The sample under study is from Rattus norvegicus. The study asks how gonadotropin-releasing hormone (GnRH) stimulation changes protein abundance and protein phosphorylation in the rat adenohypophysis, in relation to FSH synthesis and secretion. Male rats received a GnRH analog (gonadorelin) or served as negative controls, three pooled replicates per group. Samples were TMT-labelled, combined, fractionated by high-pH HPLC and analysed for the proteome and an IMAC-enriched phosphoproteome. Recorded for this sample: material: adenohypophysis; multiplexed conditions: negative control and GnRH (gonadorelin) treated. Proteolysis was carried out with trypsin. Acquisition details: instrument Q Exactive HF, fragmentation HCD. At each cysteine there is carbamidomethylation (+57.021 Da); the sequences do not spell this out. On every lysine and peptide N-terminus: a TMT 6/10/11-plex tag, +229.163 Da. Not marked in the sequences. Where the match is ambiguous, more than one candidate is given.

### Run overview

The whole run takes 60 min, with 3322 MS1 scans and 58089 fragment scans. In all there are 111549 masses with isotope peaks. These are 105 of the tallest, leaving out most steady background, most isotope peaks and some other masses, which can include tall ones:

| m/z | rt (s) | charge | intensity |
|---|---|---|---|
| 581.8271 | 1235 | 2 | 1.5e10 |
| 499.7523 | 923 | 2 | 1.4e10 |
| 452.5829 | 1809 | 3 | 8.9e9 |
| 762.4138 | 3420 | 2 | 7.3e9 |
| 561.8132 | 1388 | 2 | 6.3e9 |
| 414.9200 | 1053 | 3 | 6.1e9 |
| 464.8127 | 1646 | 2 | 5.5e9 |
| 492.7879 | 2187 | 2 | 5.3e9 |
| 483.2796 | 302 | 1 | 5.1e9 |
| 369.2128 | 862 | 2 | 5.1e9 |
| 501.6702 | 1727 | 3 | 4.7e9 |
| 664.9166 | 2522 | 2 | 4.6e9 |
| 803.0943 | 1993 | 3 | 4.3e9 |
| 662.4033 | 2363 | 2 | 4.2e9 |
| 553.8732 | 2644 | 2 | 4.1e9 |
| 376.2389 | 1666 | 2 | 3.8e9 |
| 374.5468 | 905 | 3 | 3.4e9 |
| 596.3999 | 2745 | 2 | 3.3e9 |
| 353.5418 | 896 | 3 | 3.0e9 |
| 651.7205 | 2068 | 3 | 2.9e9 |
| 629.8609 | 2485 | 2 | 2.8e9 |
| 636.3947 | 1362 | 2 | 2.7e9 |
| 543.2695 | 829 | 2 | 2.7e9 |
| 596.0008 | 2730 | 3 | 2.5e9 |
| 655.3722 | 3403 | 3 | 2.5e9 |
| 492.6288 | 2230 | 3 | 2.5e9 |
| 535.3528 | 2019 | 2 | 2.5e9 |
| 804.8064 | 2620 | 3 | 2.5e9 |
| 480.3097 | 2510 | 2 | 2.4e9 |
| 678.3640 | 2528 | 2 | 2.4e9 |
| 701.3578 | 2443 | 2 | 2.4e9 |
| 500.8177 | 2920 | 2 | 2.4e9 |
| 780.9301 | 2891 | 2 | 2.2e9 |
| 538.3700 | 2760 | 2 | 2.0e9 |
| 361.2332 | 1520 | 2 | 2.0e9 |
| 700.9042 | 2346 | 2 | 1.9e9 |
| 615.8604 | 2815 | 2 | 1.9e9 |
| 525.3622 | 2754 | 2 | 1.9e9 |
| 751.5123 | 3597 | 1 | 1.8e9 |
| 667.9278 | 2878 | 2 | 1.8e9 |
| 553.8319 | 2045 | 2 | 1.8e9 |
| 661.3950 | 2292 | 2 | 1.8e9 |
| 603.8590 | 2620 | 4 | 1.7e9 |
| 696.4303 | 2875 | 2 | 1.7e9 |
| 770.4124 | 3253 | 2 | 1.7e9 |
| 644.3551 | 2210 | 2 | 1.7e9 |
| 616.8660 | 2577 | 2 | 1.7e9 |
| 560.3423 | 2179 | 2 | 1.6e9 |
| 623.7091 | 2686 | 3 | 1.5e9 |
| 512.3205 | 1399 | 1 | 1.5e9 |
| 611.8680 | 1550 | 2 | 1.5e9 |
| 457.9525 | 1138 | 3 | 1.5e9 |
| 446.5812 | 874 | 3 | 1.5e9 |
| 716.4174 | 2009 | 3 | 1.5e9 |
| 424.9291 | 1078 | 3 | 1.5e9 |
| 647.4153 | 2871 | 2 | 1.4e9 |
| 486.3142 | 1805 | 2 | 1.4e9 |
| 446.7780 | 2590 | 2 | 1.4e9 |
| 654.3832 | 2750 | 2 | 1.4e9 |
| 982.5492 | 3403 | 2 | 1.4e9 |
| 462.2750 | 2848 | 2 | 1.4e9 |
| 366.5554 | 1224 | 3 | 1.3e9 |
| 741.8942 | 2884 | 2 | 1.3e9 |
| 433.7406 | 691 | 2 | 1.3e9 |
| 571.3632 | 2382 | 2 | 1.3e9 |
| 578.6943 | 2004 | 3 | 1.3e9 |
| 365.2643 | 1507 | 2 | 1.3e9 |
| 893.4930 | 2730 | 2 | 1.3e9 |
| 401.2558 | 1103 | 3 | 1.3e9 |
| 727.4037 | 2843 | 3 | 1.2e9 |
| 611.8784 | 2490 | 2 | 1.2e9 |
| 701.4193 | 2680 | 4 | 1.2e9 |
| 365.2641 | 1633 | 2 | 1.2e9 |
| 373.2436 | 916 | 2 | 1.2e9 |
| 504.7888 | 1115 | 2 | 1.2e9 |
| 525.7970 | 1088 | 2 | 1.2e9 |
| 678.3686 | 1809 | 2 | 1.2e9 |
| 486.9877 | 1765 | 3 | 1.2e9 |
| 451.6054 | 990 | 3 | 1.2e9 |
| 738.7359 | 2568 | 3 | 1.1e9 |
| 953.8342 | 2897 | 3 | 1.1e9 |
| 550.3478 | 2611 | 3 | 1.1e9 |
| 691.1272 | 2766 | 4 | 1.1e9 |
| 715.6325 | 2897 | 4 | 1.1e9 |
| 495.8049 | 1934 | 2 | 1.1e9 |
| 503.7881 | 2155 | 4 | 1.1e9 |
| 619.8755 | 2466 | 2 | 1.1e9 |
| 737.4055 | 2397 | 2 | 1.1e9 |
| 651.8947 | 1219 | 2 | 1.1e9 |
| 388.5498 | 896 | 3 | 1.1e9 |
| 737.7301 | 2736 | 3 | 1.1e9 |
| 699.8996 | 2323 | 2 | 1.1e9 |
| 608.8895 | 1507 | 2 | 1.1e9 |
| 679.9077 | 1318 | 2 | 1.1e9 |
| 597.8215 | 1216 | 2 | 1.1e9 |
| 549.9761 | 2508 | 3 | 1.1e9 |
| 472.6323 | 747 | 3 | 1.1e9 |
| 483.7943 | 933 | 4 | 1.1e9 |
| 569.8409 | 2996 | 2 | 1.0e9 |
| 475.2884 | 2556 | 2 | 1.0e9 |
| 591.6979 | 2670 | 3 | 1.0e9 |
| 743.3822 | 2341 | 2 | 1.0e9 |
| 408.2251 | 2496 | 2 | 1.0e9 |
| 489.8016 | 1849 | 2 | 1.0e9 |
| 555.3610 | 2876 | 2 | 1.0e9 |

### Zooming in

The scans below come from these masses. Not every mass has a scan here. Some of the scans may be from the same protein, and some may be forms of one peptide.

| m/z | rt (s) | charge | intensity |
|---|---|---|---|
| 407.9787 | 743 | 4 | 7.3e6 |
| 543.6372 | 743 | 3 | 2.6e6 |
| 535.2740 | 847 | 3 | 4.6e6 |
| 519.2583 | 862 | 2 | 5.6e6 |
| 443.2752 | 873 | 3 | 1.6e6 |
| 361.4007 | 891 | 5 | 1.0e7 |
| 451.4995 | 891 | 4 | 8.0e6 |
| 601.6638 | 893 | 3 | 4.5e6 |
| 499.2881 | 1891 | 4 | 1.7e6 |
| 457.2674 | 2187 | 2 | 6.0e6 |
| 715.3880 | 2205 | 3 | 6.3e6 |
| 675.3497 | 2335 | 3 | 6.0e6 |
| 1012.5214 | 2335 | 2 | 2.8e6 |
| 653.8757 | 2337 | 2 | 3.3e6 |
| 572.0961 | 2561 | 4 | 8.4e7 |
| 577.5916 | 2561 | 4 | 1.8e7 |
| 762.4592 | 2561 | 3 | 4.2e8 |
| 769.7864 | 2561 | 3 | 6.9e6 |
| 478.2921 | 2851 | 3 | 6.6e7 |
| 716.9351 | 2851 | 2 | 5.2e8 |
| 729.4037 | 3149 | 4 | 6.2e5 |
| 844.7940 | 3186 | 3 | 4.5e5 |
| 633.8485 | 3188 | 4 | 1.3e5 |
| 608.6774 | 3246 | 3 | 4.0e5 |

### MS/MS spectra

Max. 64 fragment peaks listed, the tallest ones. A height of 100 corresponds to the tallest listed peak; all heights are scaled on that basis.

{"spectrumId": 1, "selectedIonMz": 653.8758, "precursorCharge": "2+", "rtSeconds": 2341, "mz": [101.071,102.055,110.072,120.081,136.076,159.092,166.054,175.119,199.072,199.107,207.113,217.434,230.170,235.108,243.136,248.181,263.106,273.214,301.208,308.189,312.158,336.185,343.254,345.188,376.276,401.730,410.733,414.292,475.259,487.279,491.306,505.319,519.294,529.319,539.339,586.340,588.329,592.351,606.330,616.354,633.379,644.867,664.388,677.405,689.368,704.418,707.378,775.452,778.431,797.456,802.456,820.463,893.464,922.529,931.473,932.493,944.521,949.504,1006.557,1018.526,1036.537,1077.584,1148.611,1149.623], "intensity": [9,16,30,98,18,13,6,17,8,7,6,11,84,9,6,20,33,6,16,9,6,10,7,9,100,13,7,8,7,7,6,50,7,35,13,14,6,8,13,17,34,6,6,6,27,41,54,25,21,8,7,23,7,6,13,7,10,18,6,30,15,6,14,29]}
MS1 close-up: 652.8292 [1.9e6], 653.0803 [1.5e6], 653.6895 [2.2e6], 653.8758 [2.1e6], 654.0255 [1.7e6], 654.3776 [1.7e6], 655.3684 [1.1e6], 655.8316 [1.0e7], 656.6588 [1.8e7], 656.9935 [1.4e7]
Suggested sequence: ALDWTDK (99%)
Protein: RCG53787 (Pdcd2l, A6JA87)
Peak identities: 159.09 [imm W], 230.17 [tag ion], 273.21 [a1], 301.21 [b1], 376.28 [y1], 414.29 [b2], 491.31 [y2], 529.32 [b3], 592.35 [y3], 644.87 [precursor-H2O(2+)], 778.43 [y4], 893.46 [y5], 931.47 [b6]
Another precursor seems to contribute: STTSTIESFAAQEK, 3+, precursor 653.36. Ions: 505.32 [y2], 606.33 [b4], 633.38 [y3], 704.42 [y4], 707.38 [b5], 775.45 [y5], 820.46 [b6], 949.50 [b7], 1036.54 [b8]

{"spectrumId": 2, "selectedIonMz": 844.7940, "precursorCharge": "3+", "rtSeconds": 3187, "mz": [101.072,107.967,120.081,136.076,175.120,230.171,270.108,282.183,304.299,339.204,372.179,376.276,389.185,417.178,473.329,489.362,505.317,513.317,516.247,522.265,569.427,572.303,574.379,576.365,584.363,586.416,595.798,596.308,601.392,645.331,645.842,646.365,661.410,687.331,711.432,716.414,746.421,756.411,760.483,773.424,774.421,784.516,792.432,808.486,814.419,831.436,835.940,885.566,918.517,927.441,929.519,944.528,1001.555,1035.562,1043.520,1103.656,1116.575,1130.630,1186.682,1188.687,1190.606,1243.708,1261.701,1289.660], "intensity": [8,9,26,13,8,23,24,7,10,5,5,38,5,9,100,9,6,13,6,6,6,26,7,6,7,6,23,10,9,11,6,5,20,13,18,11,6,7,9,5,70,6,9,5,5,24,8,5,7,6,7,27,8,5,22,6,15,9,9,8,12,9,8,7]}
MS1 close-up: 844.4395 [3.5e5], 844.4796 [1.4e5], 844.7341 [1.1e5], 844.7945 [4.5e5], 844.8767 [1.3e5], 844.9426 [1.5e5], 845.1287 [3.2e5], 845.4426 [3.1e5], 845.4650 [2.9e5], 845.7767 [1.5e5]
Suggested sequence: ESLSQPGDFVLSVLN(+0.98)DQPK (98%)
Protein: Tyrosine-protein phosphatase non-receptor type 6 (Ptpn6, P81718)
Peak identities: 101.07 [imm Q], 120.08 [imm F], 230.17 [tag ion], 270.11 [PGD internal], 376.28 [y1], 417.18 [PGDF internal], 473.33 [y2], 516.25 [PGDFV internal], 584.36 [y3-NH3], 601.39 [y3], 646.37 [b4], 716.41 [y4], 746.42 [a5], 756.41 [b5-H2O], 774.42 [b5], 814.42 [y5-NH3], 831.44 [y5], 944.53 [y6], 1035.56 [y17-NH3(2+)], 1043.52 [b8], 1130.63 [y8], 1190.61 [b9], 1243.71 [y9], 1289.66 [b10]

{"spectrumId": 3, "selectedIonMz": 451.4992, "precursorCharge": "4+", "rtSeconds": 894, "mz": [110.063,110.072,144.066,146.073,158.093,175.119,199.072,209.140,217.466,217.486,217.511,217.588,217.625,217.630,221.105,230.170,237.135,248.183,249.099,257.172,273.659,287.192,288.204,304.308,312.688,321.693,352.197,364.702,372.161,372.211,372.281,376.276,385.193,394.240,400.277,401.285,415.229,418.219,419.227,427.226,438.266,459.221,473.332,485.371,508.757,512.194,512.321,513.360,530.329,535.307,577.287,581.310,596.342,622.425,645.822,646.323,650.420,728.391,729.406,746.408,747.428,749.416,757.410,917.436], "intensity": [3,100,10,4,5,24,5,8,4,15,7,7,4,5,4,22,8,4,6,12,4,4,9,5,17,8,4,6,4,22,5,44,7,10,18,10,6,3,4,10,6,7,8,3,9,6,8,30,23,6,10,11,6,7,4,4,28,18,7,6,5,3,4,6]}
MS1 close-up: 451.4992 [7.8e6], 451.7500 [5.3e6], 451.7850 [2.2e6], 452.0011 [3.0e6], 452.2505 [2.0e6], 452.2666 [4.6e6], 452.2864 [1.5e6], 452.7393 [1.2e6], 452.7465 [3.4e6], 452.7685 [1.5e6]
Suggested sequence: GIIHHVCDEHK (99%)
Protein: DEP domain containing MTOR-interacting protein (Deptor, F1M8Y4)
Peak identities: 110.07 [imm H], 209.14 [HV-CO internal], 230.17 [tag ion], 237.14 [HV internal], 257.17 [y2(2+)], 287.19 [b1], 312.69 [y3-H2O(2+)], 321.69 [y3(2+)], 372.28 [a2], 376.28 [y1], 385.19 [y7(3+)], 394.24 [b5(2+)], 400.28 [b2], 459.22 [y5(2+)], 485.37 [a3], 508.76 [y6(2+)], 512.19 [HVCD internal], 513.36 [b3], 577.29 [y7(2+)], 581.31 [b8(2+)], 622.43 [a4], 645.82 [b9(2+)], 646.32 [b9(2+) isotope], 650.42 [b4], 757.41 [y4], 917.44 [y5]

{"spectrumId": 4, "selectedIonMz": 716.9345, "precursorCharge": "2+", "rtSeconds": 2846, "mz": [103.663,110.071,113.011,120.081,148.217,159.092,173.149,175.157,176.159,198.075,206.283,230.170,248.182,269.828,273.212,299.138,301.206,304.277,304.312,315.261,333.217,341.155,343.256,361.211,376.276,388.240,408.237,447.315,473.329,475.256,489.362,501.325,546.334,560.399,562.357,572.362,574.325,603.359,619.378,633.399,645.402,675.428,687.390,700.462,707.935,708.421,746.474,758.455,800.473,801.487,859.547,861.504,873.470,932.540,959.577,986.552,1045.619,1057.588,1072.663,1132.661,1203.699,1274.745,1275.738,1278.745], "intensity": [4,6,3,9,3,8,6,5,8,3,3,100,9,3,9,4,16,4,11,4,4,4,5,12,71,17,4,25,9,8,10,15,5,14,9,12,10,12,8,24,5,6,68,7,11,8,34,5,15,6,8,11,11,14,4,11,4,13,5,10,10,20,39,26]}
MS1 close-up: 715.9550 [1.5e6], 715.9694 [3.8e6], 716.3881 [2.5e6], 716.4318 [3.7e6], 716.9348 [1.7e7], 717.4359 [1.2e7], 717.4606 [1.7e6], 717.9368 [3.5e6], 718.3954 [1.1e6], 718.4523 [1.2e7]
Suggested sequence: ASLADIWAK (99%)
Protein: 7-dehydrocholesterol reductase (Dhcr7, Q9Z2Z8)
Peak identities: 159.09 [imm W], 230.17 [tag ion], 273.21 [a1], 301.21 [b1], 376.28 [y1], 388.24 [b2], 447.32 [y2], 473.33 [a3], 501.33 [b3], 572.36 [b4], 633.40 [y3], 687.39 [b5], 707.94 [precursor-H2O(2+)], 708.42 [precursor-NH3(2+)], 746.47 [y4], 800.47 [b6], 861.50 [y5], 932.54 [y6], 986.55 [b7], 1045.62 [y7], 1057.59 [b8], 1132.66 [y8]

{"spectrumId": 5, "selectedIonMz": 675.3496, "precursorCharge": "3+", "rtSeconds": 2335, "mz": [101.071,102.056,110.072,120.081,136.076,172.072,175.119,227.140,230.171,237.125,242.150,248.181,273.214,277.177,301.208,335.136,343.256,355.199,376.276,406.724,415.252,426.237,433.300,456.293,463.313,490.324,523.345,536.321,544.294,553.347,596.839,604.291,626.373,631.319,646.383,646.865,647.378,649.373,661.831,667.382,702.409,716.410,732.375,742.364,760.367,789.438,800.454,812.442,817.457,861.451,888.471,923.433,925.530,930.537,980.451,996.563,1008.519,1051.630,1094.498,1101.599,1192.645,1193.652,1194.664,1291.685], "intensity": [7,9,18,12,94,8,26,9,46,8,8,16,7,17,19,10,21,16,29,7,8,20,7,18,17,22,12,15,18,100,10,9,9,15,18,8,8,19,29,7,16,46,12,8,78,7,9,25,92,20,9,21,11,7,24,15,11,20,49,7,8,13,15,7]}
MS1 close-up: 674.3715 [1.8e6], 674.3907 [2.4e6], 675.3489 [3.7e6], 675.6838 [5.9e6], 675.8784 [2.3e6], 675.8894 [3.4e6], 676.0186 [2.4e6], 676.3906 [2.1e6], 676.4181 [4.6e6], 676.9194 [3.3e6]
Suggested sequence: GQESEYGNITYPPALR (99%)
Protein: Tyrosine-protein phosphatase non-receptor type 6 (Ptpn6, P81718)
Peak identities: 101.07 [imm Q], 102.06 [imm E], 136.08 [imm Y], 172.07 [GN internal], 175.12 [y1], 230.17 [tag ion], 277.18 [y5(2+)], 335.14 [YGN internal], 415.25 [b2], 456.29 [y4], 536.32 [y5-NH3], 544.29 [b3], 553.35 [y5], 716.41 [y6], 732.38 [a5], 742.36 [b5-H2O], 760.37 [b5], 817.46 [y7], 923.43 [b6], 930.54 [y8], 980.45 [b7], 1094.50 [b8], 1101.60 [y10]

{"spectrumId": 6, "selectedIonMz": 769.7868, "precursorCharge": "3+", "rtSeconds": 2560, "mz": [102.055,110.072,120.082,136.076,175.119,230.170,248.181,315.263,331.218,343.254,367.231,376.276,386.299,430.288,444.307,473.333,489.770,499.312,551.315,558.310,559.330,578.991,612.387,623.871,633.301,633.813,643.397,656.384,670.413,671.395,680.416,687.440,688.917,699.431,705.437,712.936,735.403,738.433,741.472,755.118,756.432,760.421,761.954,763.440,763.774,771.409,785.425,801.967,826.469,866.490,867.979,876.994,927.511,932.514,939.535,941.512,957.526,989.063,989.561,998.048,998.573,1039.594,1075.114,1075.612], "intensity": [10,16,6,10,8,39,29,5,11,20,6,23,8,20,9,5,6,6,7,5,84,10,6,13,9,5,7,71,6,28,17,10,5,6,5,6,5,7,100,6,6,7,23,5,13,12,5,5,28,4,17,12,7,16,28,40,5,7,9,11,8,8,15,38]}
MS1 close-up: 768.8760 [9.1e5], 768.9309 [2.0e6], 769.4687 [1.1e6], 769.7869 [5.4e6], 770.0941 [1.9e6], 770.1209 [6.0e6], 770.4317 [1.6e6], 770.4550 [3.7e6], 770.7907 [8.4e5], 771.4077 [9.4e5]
Suggested sequence: TVPEELVKPEELSK + a sodium ion in place of a proton (+21.982 Da) (site open) (90%)
Protein: Pre-mRNA-processing factor 19 (Prpf19, Q9JMJ4)
Peak identities: 102.06 [imm E], 230.17 [tag ion], 331.22 [b1], 376.28 [y1], 430.29 [b2], 656.38 [b4], 705.44 [y4], 761.95 [y9(2+)], 763.77 [precursor-H2O(3+)], 785.43 [b5], 801.97 [b10(2+)], 866.49 [b11(2+)], 939.54 [y12(2+)], 957.53 [b13-H2O(2+)], 989.06 [y13(2+)], 989.56 [y13(2+) isotope]

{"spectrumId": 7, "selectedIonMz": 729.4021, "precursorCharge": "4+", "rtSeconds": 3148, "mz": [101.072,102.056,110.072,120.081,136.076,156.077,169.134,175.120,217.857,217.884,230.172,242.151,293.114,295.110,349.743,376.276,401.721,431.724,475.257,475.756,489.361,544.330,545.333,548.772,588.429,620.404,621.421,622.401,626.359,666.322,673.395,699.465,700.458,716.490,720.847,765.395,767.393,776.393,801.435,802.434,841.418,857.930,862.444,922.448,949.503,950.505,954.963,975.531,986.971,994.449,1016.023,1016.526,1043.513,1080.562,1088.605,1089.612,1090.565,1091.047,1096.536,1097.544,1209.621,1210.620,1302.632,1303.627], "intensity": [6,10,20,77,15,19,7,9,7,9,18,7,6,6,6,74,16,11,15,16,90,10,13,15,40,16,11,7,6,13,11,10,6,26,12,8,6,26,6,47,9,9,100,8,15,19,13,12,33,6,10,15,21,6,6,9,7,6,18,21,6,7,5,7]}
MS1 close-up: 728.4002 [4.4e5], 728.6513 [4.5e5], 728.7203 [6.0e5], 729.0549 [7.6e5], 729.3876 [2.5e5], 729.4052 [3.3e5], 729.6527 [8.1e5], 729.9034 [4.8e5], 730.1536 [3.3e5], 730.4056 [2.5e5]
Suggested sequence: M(+15.99)LMEEDAEKYEELLQVIK (60%); or MLM(+15.99)EEDAEKYEELLQVIK (35%)
The site of the modification is ambiguous.
Protein: NADPH-dependent 3-demethoxyubiquinone 3-hydroxylase, mitochondrial (Coq7, Q63619)
Peak identities (first sequence): 101.07 [imm Q], 102.06 [imm E], 136.08 [imm Y], 230.17 [tag ion], 376.28 [y1], 489.36 [y2], 588.43 [y3], 673.40 [y9-H2O(2+)], 699.47 [y4-NH3], 716.49 [y4], 767.39 [b9-H2O(2+)], 776.39 [b9(2+)], 857.93 [b10(2+)], 922.45 [b11(2+)], 986.97 [b12(2+)], 994.45 [b6], 1043.51 [b13(2+)], 1091.05 [b14-H2O(2+)]
Another precursor seems to contribute: LAMQEFM(+15.99)ILPVGAESFR, 3+, precursor 728.72. Ions: 175.12 [y1], 545.33 [b3], 666.32 [y6], 765.40 [y7], 802.43 [b5], 862.44 [y8], 949.50 [b6], 975.53 [y9], 1096.54 [b7], 1209.62 [b8]

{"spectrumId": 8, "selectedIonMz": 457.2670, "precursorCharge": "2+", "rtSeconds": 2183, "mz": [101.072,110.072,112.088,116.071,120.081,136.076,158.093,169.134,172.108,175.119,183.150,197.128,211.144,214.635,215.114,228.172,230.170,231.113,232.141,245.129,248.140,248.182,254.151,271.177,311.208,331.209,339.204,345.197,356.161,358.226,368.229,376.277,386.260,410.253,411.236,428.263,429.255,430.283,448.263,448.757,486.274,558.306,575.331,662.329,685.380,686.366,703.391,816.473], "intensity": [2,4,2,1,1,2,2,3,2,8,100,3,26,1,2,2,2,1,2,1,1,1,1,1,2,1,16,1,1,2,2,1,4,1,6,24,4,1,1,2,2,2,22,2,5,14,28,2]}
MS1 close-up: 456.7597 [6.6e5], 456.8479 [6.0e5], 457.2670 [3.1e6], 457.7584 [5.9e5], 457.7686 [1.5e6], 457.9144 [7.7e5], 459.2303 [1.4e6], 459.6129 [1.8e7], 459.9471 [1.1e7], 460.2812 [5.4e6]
Suggested sequence: no reliable match

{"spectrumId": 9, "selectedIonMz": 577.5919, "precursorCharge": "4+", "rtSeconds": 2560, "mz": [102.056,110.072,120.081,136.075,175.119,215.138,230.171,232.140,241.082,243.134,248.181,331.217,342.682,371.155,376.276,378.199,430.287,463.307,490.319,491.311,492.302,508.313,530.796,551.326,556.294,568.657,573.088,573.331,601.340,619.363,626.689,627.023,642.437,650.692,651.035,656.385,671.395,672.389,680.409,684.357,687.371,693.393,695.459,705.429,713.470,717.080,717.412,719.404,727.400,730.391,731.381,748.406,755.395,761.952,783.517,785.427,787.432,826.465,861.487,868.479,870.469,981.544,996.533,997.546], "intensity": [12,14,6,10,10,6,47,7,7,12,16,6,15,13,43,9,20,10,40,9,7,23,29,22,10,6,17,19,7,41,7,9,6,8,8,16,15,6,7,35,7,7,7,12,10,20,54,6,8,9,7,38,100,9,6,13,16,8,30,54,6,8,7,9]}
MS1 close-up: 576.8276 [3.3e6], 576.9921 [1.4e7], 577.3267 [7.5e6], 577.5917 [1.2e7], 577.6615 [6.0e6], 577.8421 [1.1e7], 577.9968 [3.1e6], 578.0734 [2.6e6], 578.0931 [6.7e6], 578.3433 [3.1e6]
Same neutral mass as scan 6, at another charge and at about the same time. A modification may sit on another residue here, which would move the fragments between the two sites. Shared peaks include that scan's b1, b2, b4, b5 and y1.
Suggested sequence: TVPEELVKPEELSK, carrying a sodium ion in place of a proton (+21.982 Da) at an undetermined site (90%)
Protein: Pre-mRNA-processing factor 19 (Prpf19, Q9JMJ4)
Peak identities: 102.06 [imm E], 230.17 [tag ion], 331.22 [b1], 376.28 [y1], 430.29 [b2], 463.31 [y2], 508.31 [y9(3+)], 551.33 [y10(3+)], 573.09 [precursor-H2O(4+)], 573.33 [precursor-NH3(4+)], 626.69 [y12(3+)], 627.02 [y12(3+) isotope], 656.39 [b4], 705.43 [y8(2+)], 785.43 [b5]

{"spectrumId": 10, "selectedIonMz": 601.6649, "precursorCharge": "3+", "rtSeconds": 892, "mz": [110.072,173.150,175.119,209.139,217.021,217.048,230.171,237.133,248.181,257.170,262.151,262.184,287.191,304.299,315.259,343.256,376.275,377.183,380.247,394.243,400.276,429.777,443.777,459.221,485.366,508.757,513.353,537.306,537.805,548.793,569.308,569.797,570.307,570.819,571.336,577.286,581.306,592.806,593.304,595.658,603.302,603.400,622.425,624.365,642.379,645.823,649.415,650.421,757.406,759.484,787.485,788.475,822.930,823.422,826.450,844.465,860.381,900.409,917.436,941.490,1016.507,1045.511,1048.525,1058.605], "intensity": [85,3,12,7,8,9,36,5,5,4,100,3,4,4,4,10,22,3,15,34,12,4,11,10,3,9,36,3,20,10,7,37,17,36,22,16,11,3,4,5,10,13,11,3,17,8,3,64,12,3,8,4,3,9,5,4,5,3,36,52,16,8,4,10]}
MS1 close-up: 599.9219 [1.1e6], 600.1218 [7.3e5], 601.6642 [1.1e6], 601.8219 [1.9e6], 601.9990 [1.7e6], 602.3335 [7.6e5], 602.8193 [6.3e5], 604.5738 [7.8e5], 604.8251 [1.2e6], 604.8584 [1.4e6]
The same neutral mass as scan 3, at another charge and at about the same time. The peaks in common include scan 3's b9(2+), y1, y2(2+), y4, y5, y5(2+), y6(2+) and y7(2+).
Suggested sequence: GIIHHVCDEHK (99%)
Protein: DEP domain containing MTOR-interacting protein (Deptor, F1M8Y4)
Peak identities: 110.07 [imm H], 209.14 [HV-CO internal], 230.17 [tag ion], 237.13 [HV internal], 257.17 [y2(2+)], 287.19 [b1], 376.28 [y1], 394.24 [b5(2+)], 400.28 [b2], 443.78 [b6(2+)], 459.22 [y5(2+)], 485.37 [a3], 508.76 [y6(2+)], 577.29 [y7(2+)], 581.31 [b8(2+)], 595.66 [precursor-H2O(3+)], 622.43 [a4], 624.37 [y3-H2O], 642.38 [y3], 645.82 [b9(2+)], 650.42 [b4], 757.41 [y4], 759.48 [a5], 787.49 [b5], 900.41 [y5-NH3], 917.44 [y5], 1016.51 [y6]

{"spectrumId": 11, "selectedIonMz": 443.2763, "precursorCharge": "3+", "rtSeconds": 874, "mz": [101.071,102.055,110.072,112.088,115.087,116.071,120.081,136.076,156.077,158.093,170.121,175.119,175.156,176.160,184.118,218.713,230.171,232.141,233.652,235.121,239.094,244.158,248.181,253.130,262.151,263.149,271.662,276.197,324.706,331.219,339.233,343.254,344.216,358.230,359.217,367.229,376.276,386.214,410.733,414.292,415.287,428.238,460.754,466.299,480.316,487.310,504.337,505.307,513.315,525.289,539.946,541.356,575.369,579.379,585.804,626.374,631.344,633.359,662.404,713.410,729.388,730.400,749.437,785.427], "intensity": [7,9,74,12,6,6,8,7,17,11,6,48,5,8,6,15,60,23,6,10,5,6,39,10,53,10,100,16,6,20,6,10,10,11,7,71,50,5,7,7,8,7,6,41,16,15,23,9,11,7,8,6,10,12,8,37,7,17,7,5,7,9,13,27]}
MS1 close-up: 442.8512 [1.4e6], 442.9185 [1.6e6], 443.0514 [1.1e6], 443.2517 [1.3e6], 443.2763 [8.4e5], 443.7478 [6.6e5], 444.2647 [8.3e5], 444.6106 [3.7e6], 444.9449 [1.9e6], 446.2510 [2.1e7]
Suggested sequence: HVISSAQK (99%)
Protein: 5-phosphohydroxy-L-lysine phospho-lyase (Phykpl, A0A8J8XD81)
Peak identities: 101.07 [imm Q], 110.07 [imm H], 184.12 [b1(2+)], 230.17 [tag ion], 233.65 [b2(2+)], 244.16 [y2-NH3(2+)], 324.71 [b4-H2O(2+)], 339.23 [a1], 367.23 [b1], 376.28 [y1], 466.30 [b2], 487.31 [y2-NH3], 504.34 [y2], 575.37 [y3], 579.38 [b3], 662.40 [y4], 749.44 [y5]

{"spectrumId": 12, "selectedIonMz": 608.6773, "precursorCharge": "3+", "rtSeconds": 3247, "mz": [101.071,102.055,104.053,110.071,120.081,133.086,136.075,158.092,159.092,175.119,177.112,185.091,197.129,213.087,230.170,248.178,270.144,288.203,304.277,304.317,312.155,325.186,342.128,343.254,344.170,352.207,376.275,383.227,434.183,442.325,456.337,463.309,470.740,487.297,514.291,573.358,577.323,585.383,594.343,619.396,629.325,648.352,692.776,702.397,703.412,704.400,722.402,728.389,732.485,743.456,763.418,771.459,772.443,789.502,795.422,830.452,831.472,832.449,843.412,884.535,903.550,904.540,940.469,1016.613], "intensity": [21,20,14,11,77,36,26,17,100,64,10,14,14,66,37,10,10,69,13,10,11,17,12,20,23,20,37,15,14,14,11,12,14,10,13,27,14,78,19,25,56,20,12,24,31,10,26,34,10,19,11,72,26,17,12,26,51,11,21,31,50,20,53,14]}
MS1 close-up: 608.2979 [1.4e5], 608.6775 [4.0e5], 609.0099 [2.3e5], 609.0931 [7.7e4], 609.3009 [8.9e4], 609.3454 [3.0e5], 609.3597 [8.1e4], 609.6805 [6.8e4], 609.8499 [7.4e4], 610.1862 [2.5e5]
Suggested sequence: LLEWLPDVPEDIR (99%)
Protein: Patatin-like phospholipase domain-containing protein 2 (Pnpla2, P0C548)
Peak identities: 102.06 [imm E], 158.09 [y1-NH3], 159.09 [imm W], 175.12 [y1], 230.17 [tag ion], 288.20 [y2], 312.16 [PDV internal], 342.13 [PED internal], 343.25 [b1], 456.34 [b2], 470.74 [y8(2+)], 585.38 [b3], 629.33 [y5], 728.39 [y6], 771.46 [b4], 843.41 [y7], 884.54 [b5], 940.47 [y8]

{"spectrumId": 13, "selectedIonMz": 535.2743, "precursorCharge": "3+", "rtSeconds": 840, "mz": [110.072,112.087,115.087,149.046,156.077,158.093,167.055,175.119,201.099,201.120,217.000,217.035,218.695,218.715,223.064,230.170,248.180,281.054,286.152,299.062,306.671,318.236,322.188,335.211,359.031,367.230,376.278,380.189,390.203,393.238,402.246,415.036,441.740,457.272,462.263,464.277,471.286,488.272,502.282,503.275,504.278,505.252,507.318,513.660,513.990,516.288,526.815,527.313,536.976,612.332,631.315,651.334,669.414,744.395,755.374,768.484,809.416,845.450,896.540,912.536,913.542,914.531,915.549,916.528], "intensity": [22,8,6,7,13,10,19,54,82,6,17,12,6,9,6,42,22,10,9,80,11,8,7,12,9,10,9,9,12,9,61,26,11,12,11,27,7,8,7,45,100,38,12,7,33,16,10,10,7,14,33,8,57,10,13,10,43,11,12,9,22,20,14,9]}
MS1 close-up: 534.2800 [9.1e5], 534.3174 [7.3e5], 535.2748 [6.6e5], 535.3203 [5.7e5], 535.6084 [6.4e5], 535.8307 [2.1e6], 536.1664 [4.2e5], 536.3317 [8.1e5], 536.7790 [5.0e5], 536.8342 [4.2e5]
Suggested sequence: HSTGM(+15.99)TLDNINR (99%)
Protein: NADPH-dependent 3-demethoxyubiquinone 3-hydroxylase, mitochondrial (Coq7, Q63619)
Peak identities: 110.07 [imm H], 112.09 [imm R-NH3], 158.09 [y1-NH3], 175.12 [y1], 230.17 [tag ion], 306.67 [b4(2+)], 367.23 [b1], 380.19 [b5(2+)], 402.25 [y3], 516.29 [y4], 527.31 [a3], 612.33 [b4], 631.32 [y5], 744.40 [y6], 845.45 [y7]

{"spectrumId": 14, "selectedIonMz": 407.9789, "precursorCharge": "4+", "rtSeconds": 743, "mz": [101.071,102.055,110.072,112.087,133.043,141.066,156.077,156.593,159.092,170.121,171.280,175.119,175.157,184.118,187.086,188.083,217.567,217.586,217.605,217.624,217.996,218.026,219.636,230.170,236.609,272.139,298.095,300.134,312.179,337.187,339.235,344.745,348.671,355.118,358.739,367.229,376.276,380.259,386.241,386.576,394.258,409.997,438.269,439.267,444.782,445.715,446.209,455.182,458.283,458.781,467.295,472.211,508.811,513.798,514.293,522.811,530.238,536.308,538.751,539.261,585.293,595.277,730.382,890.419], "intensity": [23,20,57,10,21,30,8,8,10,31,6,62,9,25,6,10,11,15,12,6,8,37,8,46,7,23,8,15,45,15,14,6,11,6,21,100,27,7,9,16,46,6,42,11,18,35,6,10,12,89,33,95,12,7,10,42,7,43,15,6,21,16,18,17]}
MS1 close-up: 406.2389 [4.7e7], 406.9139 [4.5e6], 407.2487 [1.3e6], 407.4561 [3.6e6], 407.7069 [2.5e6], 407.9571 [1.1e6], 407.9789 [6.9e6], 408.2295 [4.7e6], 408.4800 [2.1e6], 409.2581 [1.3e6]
Suggested sequence: KEAEQLCHR (99%)
Protein: DEP domain containing MTOR-interacting protein (Deptor, F1M8Y4)
Peak identities: 101.07 [imm Q], 102.06 [imm E], 110.07 [imm H], 112.09 [imm R-NH3], 133.04 [imm C(cam)], 156.59 [y2(2+)], 175.12 [y1], 230.17 [tag ion], 236.61 [y3(2+)], 312.18 [y2], 348.67 [y5-NH3(2+)], 358.74 [b2(2+)], 394.26 [b3(2+)], 455.18 [y3-NH3], 458.78 [b4(2+)], 472.21 [y3], 513.80 [b5-H2O(2+)], 514.29 [b5-NH3(2+)], 522.81 [b5(2+)], 585.29 [y4]

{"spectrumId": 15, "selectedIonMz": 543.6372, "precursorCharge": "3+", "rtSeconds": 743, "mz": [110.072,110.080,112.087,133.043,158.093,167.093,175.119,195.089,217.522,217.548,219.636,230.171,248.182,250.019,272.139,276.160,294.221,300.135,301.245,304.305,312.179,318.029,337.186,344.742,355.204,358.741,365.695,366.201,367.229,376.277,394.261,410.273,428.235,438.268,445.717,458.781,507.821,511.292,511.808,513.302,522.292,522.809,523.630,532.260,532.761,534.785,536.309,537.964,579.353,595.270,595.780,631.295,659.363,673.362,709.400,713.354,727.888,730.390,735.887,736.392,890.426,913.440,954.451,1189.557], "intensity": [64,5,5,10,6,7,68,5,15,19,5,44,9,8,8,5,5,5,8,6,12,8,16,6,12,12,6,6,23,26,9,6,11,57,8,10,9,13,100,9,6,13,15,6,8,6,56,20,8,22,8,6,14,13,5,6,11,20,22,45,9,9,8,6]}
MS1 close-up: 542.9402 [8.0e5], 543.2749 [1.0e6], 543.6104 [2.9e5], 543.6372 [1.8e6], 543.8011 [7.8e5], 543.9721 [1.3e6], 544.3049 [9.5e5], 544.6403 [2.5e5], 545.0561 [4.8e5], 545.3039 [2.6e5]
The same neutral mass as scan 14, at another charge and at about the same time. Shared peaks include that scan's b2(2+), b3(2+), b4(2+), b5(2+), y1 and y2.
Suggested sequence: KEAEQLCHR (99%)
Protein: DEP domain containing MTOR-interacting protein (Deptor, F1M8Y4)
Peak identities: 110.07 [imm H], 112.09 [imm R-NH3], 133.04 [imm C(cam)], 158.09 [y1-NH3], 175.12 [y1], 230.17 [tag ion], 294.22 [b1(2+)], 312.18 [y2], 358.74 [b2(2+)], 394.26 [b3(2+)], 458.78 [b4(2+)], 522.81 [b5(2+)], 537.96 [precursor-NH3(3+)], 579.35 [b6(2+)], 659.36 [b7(2+)], 713.35 [y5], 727.89 [b8(2+)], 913.44 [y7]

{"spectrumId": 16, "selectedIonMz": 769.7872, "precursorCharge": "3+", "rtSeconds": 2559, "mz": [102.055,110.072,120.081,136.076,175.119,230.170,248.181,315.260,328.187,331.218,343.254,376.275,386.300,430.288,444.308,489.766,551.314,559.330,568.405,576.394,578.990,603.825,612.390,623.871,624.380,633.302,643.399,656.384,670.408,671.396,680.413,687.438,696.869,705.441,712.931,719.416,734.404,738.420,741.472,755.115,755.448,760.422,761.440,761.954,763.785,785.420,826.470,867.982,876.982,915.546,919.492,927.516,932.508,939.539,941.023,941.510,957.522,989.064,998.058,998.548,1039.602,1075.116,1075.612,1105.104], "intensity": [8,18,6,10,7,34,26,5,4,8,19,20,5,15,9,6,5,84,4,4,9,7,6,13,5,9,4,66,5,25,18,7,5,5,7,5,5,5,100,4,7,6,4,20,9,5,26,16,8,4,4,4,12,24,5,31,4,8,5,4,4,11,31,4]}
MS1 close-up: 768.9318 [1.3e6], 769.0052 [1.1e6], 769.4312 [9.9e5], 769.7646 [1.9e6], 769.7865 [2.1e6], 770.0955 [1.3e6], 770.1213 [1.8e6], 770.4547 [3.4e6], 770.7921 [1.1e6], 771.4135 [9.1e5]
The same precursor as scan 6 and at about the same time. The peaks in common include that scan's b2, b4, b5, y1, y4, y9(2+), y12(2+) and y13(2+).
Suggested sequence: TVPEELVKPEELSK and a sodium ion in place of a proton (+21.982 Da), position not fixed by the fragments (90%)
Protein: Pre-mRNA-processing factor 19 (Prpf19, Q9JMJ4)
Peak identities: 102.06 [imm E], 230.17 [tag ion], 331.22 [b1], 376.28 [y1], 430.29 [b2], 576.39 [y3], 656.38 [b4], 705.44 [y4], 761.95 [y9(2+)], 763.79 [precursor-H2O(3+)], 785.42 [b5], 826.47 [y10(2+)], 939.54 [y12(2+)], 957.52 [b13-H2O(2+)], 989.06 [y13(2+)]

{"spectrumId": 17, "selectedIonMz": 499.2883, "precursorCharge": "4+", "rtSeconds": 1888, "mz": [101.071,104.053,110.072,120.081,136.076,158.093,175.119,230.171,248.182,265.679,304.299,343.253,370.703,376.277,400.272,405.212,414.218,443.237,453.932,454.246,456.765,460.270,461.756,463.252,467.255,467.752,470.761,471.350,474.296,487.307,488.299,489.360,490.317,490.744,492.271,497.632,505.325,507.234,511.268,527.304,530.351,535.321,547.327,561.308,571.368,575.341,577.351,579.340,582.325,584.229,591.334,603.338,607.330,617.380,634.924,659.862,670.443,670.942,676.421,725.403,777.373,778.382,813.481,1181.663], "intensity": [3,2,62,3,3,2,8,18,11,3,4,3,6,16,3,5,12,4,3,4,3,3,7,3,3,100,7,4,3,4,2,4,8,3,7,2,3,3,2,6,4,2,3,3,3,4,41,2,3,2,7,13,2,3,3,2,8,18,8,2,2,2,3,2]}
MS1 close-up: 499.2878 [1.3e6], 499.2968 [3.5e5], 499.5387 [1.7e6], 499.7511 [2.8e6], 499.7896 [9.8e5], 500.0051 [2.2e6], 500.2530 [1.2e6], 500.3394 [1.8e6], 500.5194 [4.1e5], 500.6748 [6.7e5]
Suggested sequence: LMEHSIIQHVSNK (99%)
Protein: DEP domain containing MTOR-interacting protein (Deptor, F1M8Y4)
Peak identities: 101.07 [imm Q], 104.05 [imm M], 110.07 [imm H], 230.17 [tag ion], 343.25 [b1], 370.70 [b4(2+)], 376.28 [y1], 405.21 [b5-H2O(2+)], 414.22 [b5(2+)], 461.76 [b6-H2O(2+)], 470.76 [b6(2+)], 474.30 [b2], 490.32 [y2], 527.30 [b7(2+)], 575.34 [a3], 577.35 [y3], 582.33 [b8-H2O(2+)], 591.33 [b8(2+)], 603.34 [b3], 659.86 [b9(2+)], 676.42 [y4], 813.48 [y5], 1181.66 [b8]

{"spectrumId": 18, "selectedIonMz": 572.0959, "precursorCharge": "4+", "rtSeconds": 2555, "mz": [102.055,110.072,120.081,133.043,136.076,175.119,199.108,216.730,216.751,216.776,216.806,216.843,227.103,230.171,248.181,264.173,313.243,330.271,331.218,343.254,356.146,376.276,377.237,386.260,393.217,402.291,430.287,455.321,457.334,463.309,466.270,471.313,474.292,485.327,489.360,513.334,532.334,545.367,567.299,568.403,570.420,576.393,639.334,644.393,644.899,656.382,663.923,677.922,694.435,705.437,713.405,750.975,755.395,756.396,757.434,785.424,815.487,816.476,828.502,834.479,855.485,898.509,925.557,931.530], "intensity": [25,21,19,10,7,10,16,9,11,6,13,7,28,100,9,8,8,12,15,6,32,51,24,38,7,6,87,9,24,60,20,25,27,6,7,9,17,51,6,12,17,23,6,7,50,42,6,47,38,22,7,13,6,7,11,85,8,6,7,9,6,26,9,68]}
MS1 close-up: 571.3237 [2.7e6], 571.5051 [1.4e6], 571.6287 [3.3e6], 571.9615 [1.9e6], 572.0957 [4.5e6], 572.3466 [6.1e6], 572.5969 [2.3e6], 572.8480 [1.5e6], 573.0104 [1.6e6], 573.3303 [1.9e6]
Against scan 9, this peptide measures about 21.98 Da lighter. The peaks in common include scan 9's b1, b2, b4, b5, y1 and y2. Moved by the same mass, divided by the ion's charge: that scan's y8(2+) to 694.44.
Suggested sequence: TVPEELVKPEELSK (99%)
Protein: Pre-mRNA-processing factor 19 (Prpf19, Q9JMJ4)
Peak identities: 102.06 [imm E], 199.11 [PE-CO internal], 227.10 [PE internal], 230.17 [tag ion], 331.22 [b1], 356.15 [PEE internal], 376.28 [y1], 402.29 [a2], 430.29 [b2], 455.32 [KP internal], 457.33 [VK internal], 463.31 [y2], 466.27 [y6(2+)], 570.42 [LVK internal], 576.39 [y3], 644.90 [y7(2+)], 656.38 [b4], 677.92 [b8(2+)], 694.44 [y8(2+)], 705.44 [y4], 713.41 [KPEE internal], 750.98 [y9(2+)], 757.43 [a5], 785.42 [b5], 816.48 [y5-H2O], 834.48 [y5], 855.49 [b11(2+)], 898.51 [b6], 925.56 [PEELVK internal], 931.53 [y6]

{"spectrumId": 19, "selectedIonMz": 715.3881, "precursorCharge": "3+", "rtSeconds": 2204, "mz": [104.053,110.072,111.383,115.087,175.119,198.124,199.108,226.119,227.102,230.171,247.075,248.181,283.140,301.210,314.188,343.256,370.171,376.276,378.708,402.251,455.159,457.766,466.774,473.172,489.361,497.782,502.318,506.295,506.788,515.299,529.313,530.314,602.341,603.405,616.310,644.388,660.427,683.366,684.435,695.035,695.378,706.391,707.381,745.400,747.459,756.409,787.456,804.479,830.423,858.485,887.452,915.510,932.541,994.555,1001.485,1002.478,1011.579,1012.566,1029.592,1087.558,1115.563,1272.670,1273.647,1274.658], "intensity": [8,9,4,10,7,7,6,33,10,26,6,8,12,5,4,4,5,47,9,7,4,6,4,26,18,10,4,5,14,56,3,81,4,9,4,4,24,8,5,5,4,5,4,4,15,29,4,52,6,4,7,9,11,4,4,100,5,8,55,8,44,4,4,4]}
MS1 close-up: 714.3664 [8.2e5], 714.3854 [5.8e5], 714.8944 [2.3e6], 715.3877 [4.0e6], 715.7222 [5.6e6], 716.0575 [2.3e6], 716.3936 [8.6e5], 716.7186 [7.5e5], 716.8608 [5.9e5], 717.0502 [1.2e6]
Suggested sequence: ATQPEMDLPQGSGNLK (99%)
Protein: Sharpin (Sharpin, Q9EQL9)
Peak identities: 104.05 [imm M], 198.12 [QP-CO internal], 199.11 [PE-CO internal], 226.12 [QP internal], 227.10 [PE internal], 230.17 [tag ion], 247.08 [MD internal], 283.14 [PQG internal], 301.21 [b1], 370.17 [PQGS internal], 376.28 [y1], 457.77 [y7-H2O(2+)], 466.77 [y7(2+)], 473.17 [PEMD internal], 489.36 [y2], 502.32 [a3], 506.30 [y8-H2O(2+)], 506.79 [y8-NH3(2+)], 515.30 [y8(2+)], 530.31 [b3], 603.41 [y3], 660.43 [y4], 747.46 [y5], 756.41 [b5], 787.46 [y6-NH3], 804.48 [y6], 887.45 [b6], 915.51 [y7-NH3], 932.54 [y7], 1002.48 [b7], 1011.58 [y8-H2O], 1012.57 [y8-NH3], 1029.59 [y8], 1115.56 [b8]

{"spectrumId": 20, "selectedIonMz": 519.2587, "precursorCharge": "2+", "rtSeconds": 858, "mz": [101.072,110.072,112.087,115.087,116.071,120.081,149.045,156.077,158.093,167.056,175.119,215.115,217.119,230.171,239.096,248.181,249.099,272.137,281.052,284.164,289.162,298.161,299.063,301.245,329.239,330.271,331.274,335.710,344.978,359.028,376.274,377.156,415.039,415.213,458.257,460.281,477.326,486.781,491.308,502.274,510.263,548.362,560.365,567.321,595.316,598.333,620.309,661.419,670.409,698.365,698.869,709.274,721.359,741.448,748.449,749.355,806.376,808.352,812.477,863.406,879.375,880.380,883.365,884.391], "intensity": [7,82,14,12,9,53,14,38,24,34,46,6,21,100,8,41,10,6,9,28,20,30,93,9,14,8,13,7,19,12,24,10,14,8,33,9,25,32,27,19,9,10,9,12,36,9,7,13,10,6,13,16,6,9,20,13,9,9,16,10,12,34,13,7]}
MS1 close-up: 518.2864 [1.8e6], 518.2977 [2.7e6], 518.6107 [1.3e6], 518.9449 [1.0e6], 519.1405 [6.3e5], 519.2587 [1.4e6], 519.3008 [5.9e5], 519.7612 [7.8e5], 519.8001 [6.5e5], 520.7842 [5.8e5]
Suggested sequence: VMCEGGR (90%)
Protein: Tyrosine-protein phosphatase non-receptor type 6 (Ptpn6, P81718)
Peak identities: 112.09 [imm R-NH3], 158.09 [y1-NH3], 175.12 [y1], 215.12 [y2-NH3], 230.17 [tag ion], 272.14 [y3-NH3], 289.16 [y3], 301.25 [a1], 329.24 [b1], 460.28 [b2], 620.31 [b3], 709.27 [y6], 721.36 [a4], 749.36 [b4], 806.38 [b5], 863.41 [b6]

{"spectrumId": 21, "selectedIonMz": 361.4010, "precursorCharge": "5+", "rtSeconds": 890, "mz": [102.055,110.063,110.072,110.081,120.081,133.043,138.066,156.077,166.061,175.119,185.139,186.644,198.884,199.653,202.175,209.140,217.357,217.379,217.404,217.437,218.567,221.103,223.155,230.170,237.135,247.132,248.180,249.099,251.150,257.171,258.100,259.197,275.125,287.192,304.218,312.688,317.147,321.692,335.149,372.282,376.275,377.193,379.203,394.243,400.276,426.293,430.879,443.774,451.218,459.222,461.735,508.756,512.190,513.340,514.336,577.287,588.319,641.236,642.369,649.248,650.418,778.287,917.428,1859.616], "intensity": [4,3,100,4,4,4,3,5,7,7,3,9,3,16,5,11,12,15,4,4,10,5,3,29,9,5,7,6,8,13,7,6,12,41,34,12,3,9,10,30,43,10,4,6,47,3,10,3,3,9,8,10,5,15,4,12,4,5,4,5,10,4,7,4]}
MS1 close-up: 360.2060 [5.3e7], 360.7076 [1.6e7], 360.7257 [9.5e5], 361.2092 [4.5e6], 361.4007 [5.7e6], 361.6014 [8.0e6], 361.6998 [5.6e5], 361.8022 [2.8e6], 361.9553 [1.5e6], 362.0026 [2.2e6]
The same neutral mass as scan 3, in a different charge state and at about the same time. Shared peaks include scan 3's b5(2+), y1, y2(2+), y3(2+), y5, y5(2+), y6(2+) and y7(2+).
Suggested sequence: GIIHHVCDEHK (99%)
Protein: DEP domain containing MTOR-interacting protein (Deptor, F1M8Y4)
Peak identities: 102.06 [imm E], 110.07 [imm H], 133.04 [imm C(cam)], 209.14 [HV-CO internal], 223.16 [IH-CO internal], 230.17 [tag ion], 237.14 [HV internal], 247.13 [HH-CO internal], 251.15 [IH internal], 257.17 [y2(2+)], 259.20 [a1], 275.13 [HH internal], 287.19 [b1], 312.69 [y3-H2O(2+)], 321.69 [y3(2+)], 372.28 [a2], 376.28 [y1], 379.20 [y4(2+)], 394.24 [b5(2+)], 400.28 [b2], 430.88 [b9(3+)], 443.77 [b6(2+)], 459.22 [y5(2+)], 508.76 [y6(2+)], 512.19 [HVCD internal], 513.34 [y2], 577.29 [y7(2+)], 642.37 [y3], 650.42 [b4], 917.43 [y5]

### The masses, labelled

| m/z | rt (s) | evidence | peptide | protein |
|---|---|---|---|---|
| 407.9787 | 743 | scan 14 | KEAEQLCHR | Deptor |
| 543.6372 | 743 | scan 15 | KEAEQLCHR | Deptor |
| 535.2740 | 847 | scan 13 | HSTGM(+15.99)TLDNINR | Coq7 |
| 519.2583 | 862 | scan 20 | VMCEGGR | Ptpn6 |
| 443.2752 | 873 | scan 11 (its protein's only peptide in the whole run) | HVISSAQK | Phykpl (rests on one peptide) |
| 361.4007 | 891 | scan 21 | GIIHHVCDEHK | Deptor |
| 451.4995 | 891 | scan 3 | GIIHHVCDEHK | Deptor |
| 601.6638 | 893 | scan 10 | GIIHHVCDEHK | Deptor |
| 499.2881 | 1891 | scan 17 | LMEHSIIQHVSNK | Deptor |
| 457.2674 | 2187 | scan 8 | no label | - |
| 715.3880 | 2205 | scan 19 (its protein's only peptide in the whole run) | ATQPEMDLPQGSGNLK | Sharpin (rests on one peptide) |
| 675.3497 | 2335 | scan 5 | GQESEYGNITYPPALR | Ptpn6 |
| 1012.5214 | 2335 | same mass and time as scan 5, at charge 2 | GQESEYGNITYPPALR | Ptpn6 |
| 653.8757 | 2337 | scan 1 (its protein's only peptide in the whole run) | ALDWTDK | Pdcd2l (rests on one peptide) |
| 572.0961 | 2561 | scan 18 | TVPEELVKPEELSK | Prpf19 |
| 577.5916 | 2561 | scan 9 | TVPEELVKPEELSK plus a sodium ion in place of a proton (+21.982 Da), site not determined | Prpf19 |
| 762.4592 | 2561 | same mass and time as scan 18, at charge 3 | TVPEELVKPEELSK | Prpf19 |
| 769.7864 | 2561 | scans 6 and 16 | TVPEELVKPEELSK, carrying a sodium ion in place of a proton (+21.982 Da) at an undetermined site | Prpf19 |
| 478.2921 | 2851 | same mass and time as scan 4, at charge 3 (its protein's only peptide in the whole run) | ASLADIWAK | Dhcr7 (rests on one peptide) |
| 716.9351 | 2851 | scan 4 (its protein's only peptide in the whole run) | ASLADIWAK | Dhcr7 (rests on one peptide) |
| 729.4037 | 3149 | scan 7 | M(+15.99)LMEEDAEKYEELLQVIK (site uncertain) | Coq7 |
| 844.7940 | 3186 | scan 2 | ESLSQPGDFVLSVLN(+0.98)DQPK | Ptpn6 |
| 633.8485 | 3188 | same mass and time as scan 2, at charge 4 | ESLSQPGDFVLSVLN(+0.98)DQPK | Ptpn6 |
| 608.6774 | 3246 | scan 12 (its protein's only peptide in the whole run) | LLEWLPDVPEDIR | Pnpla2 (rests on one peptide) |

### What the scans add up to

- Scans 2, 5 and 20: 3 peptides of Tyrosine-protein phosphatase non-receptor type 6 (Ptpn6, P81718). These scans cover residues 139-157, 171-177 and 533-548 of its 613 residues.
- Scans 3, 10, 14, 15, 17 and 21: 3 peptides of DEP domain containing MTOR-interacting protein (Deptor, F1M8Y4). These scans cover residues 96-106 and 184-205 of its 426 residues.
- Scans 7 and 13: 2 peptides of NADPH-dependent 3-demethoxyubiquinone 3-hydroxylase, mitochondrial (Coq7, Q63619). These scans cover residues 35-46 and 155-172 of its 217 residues.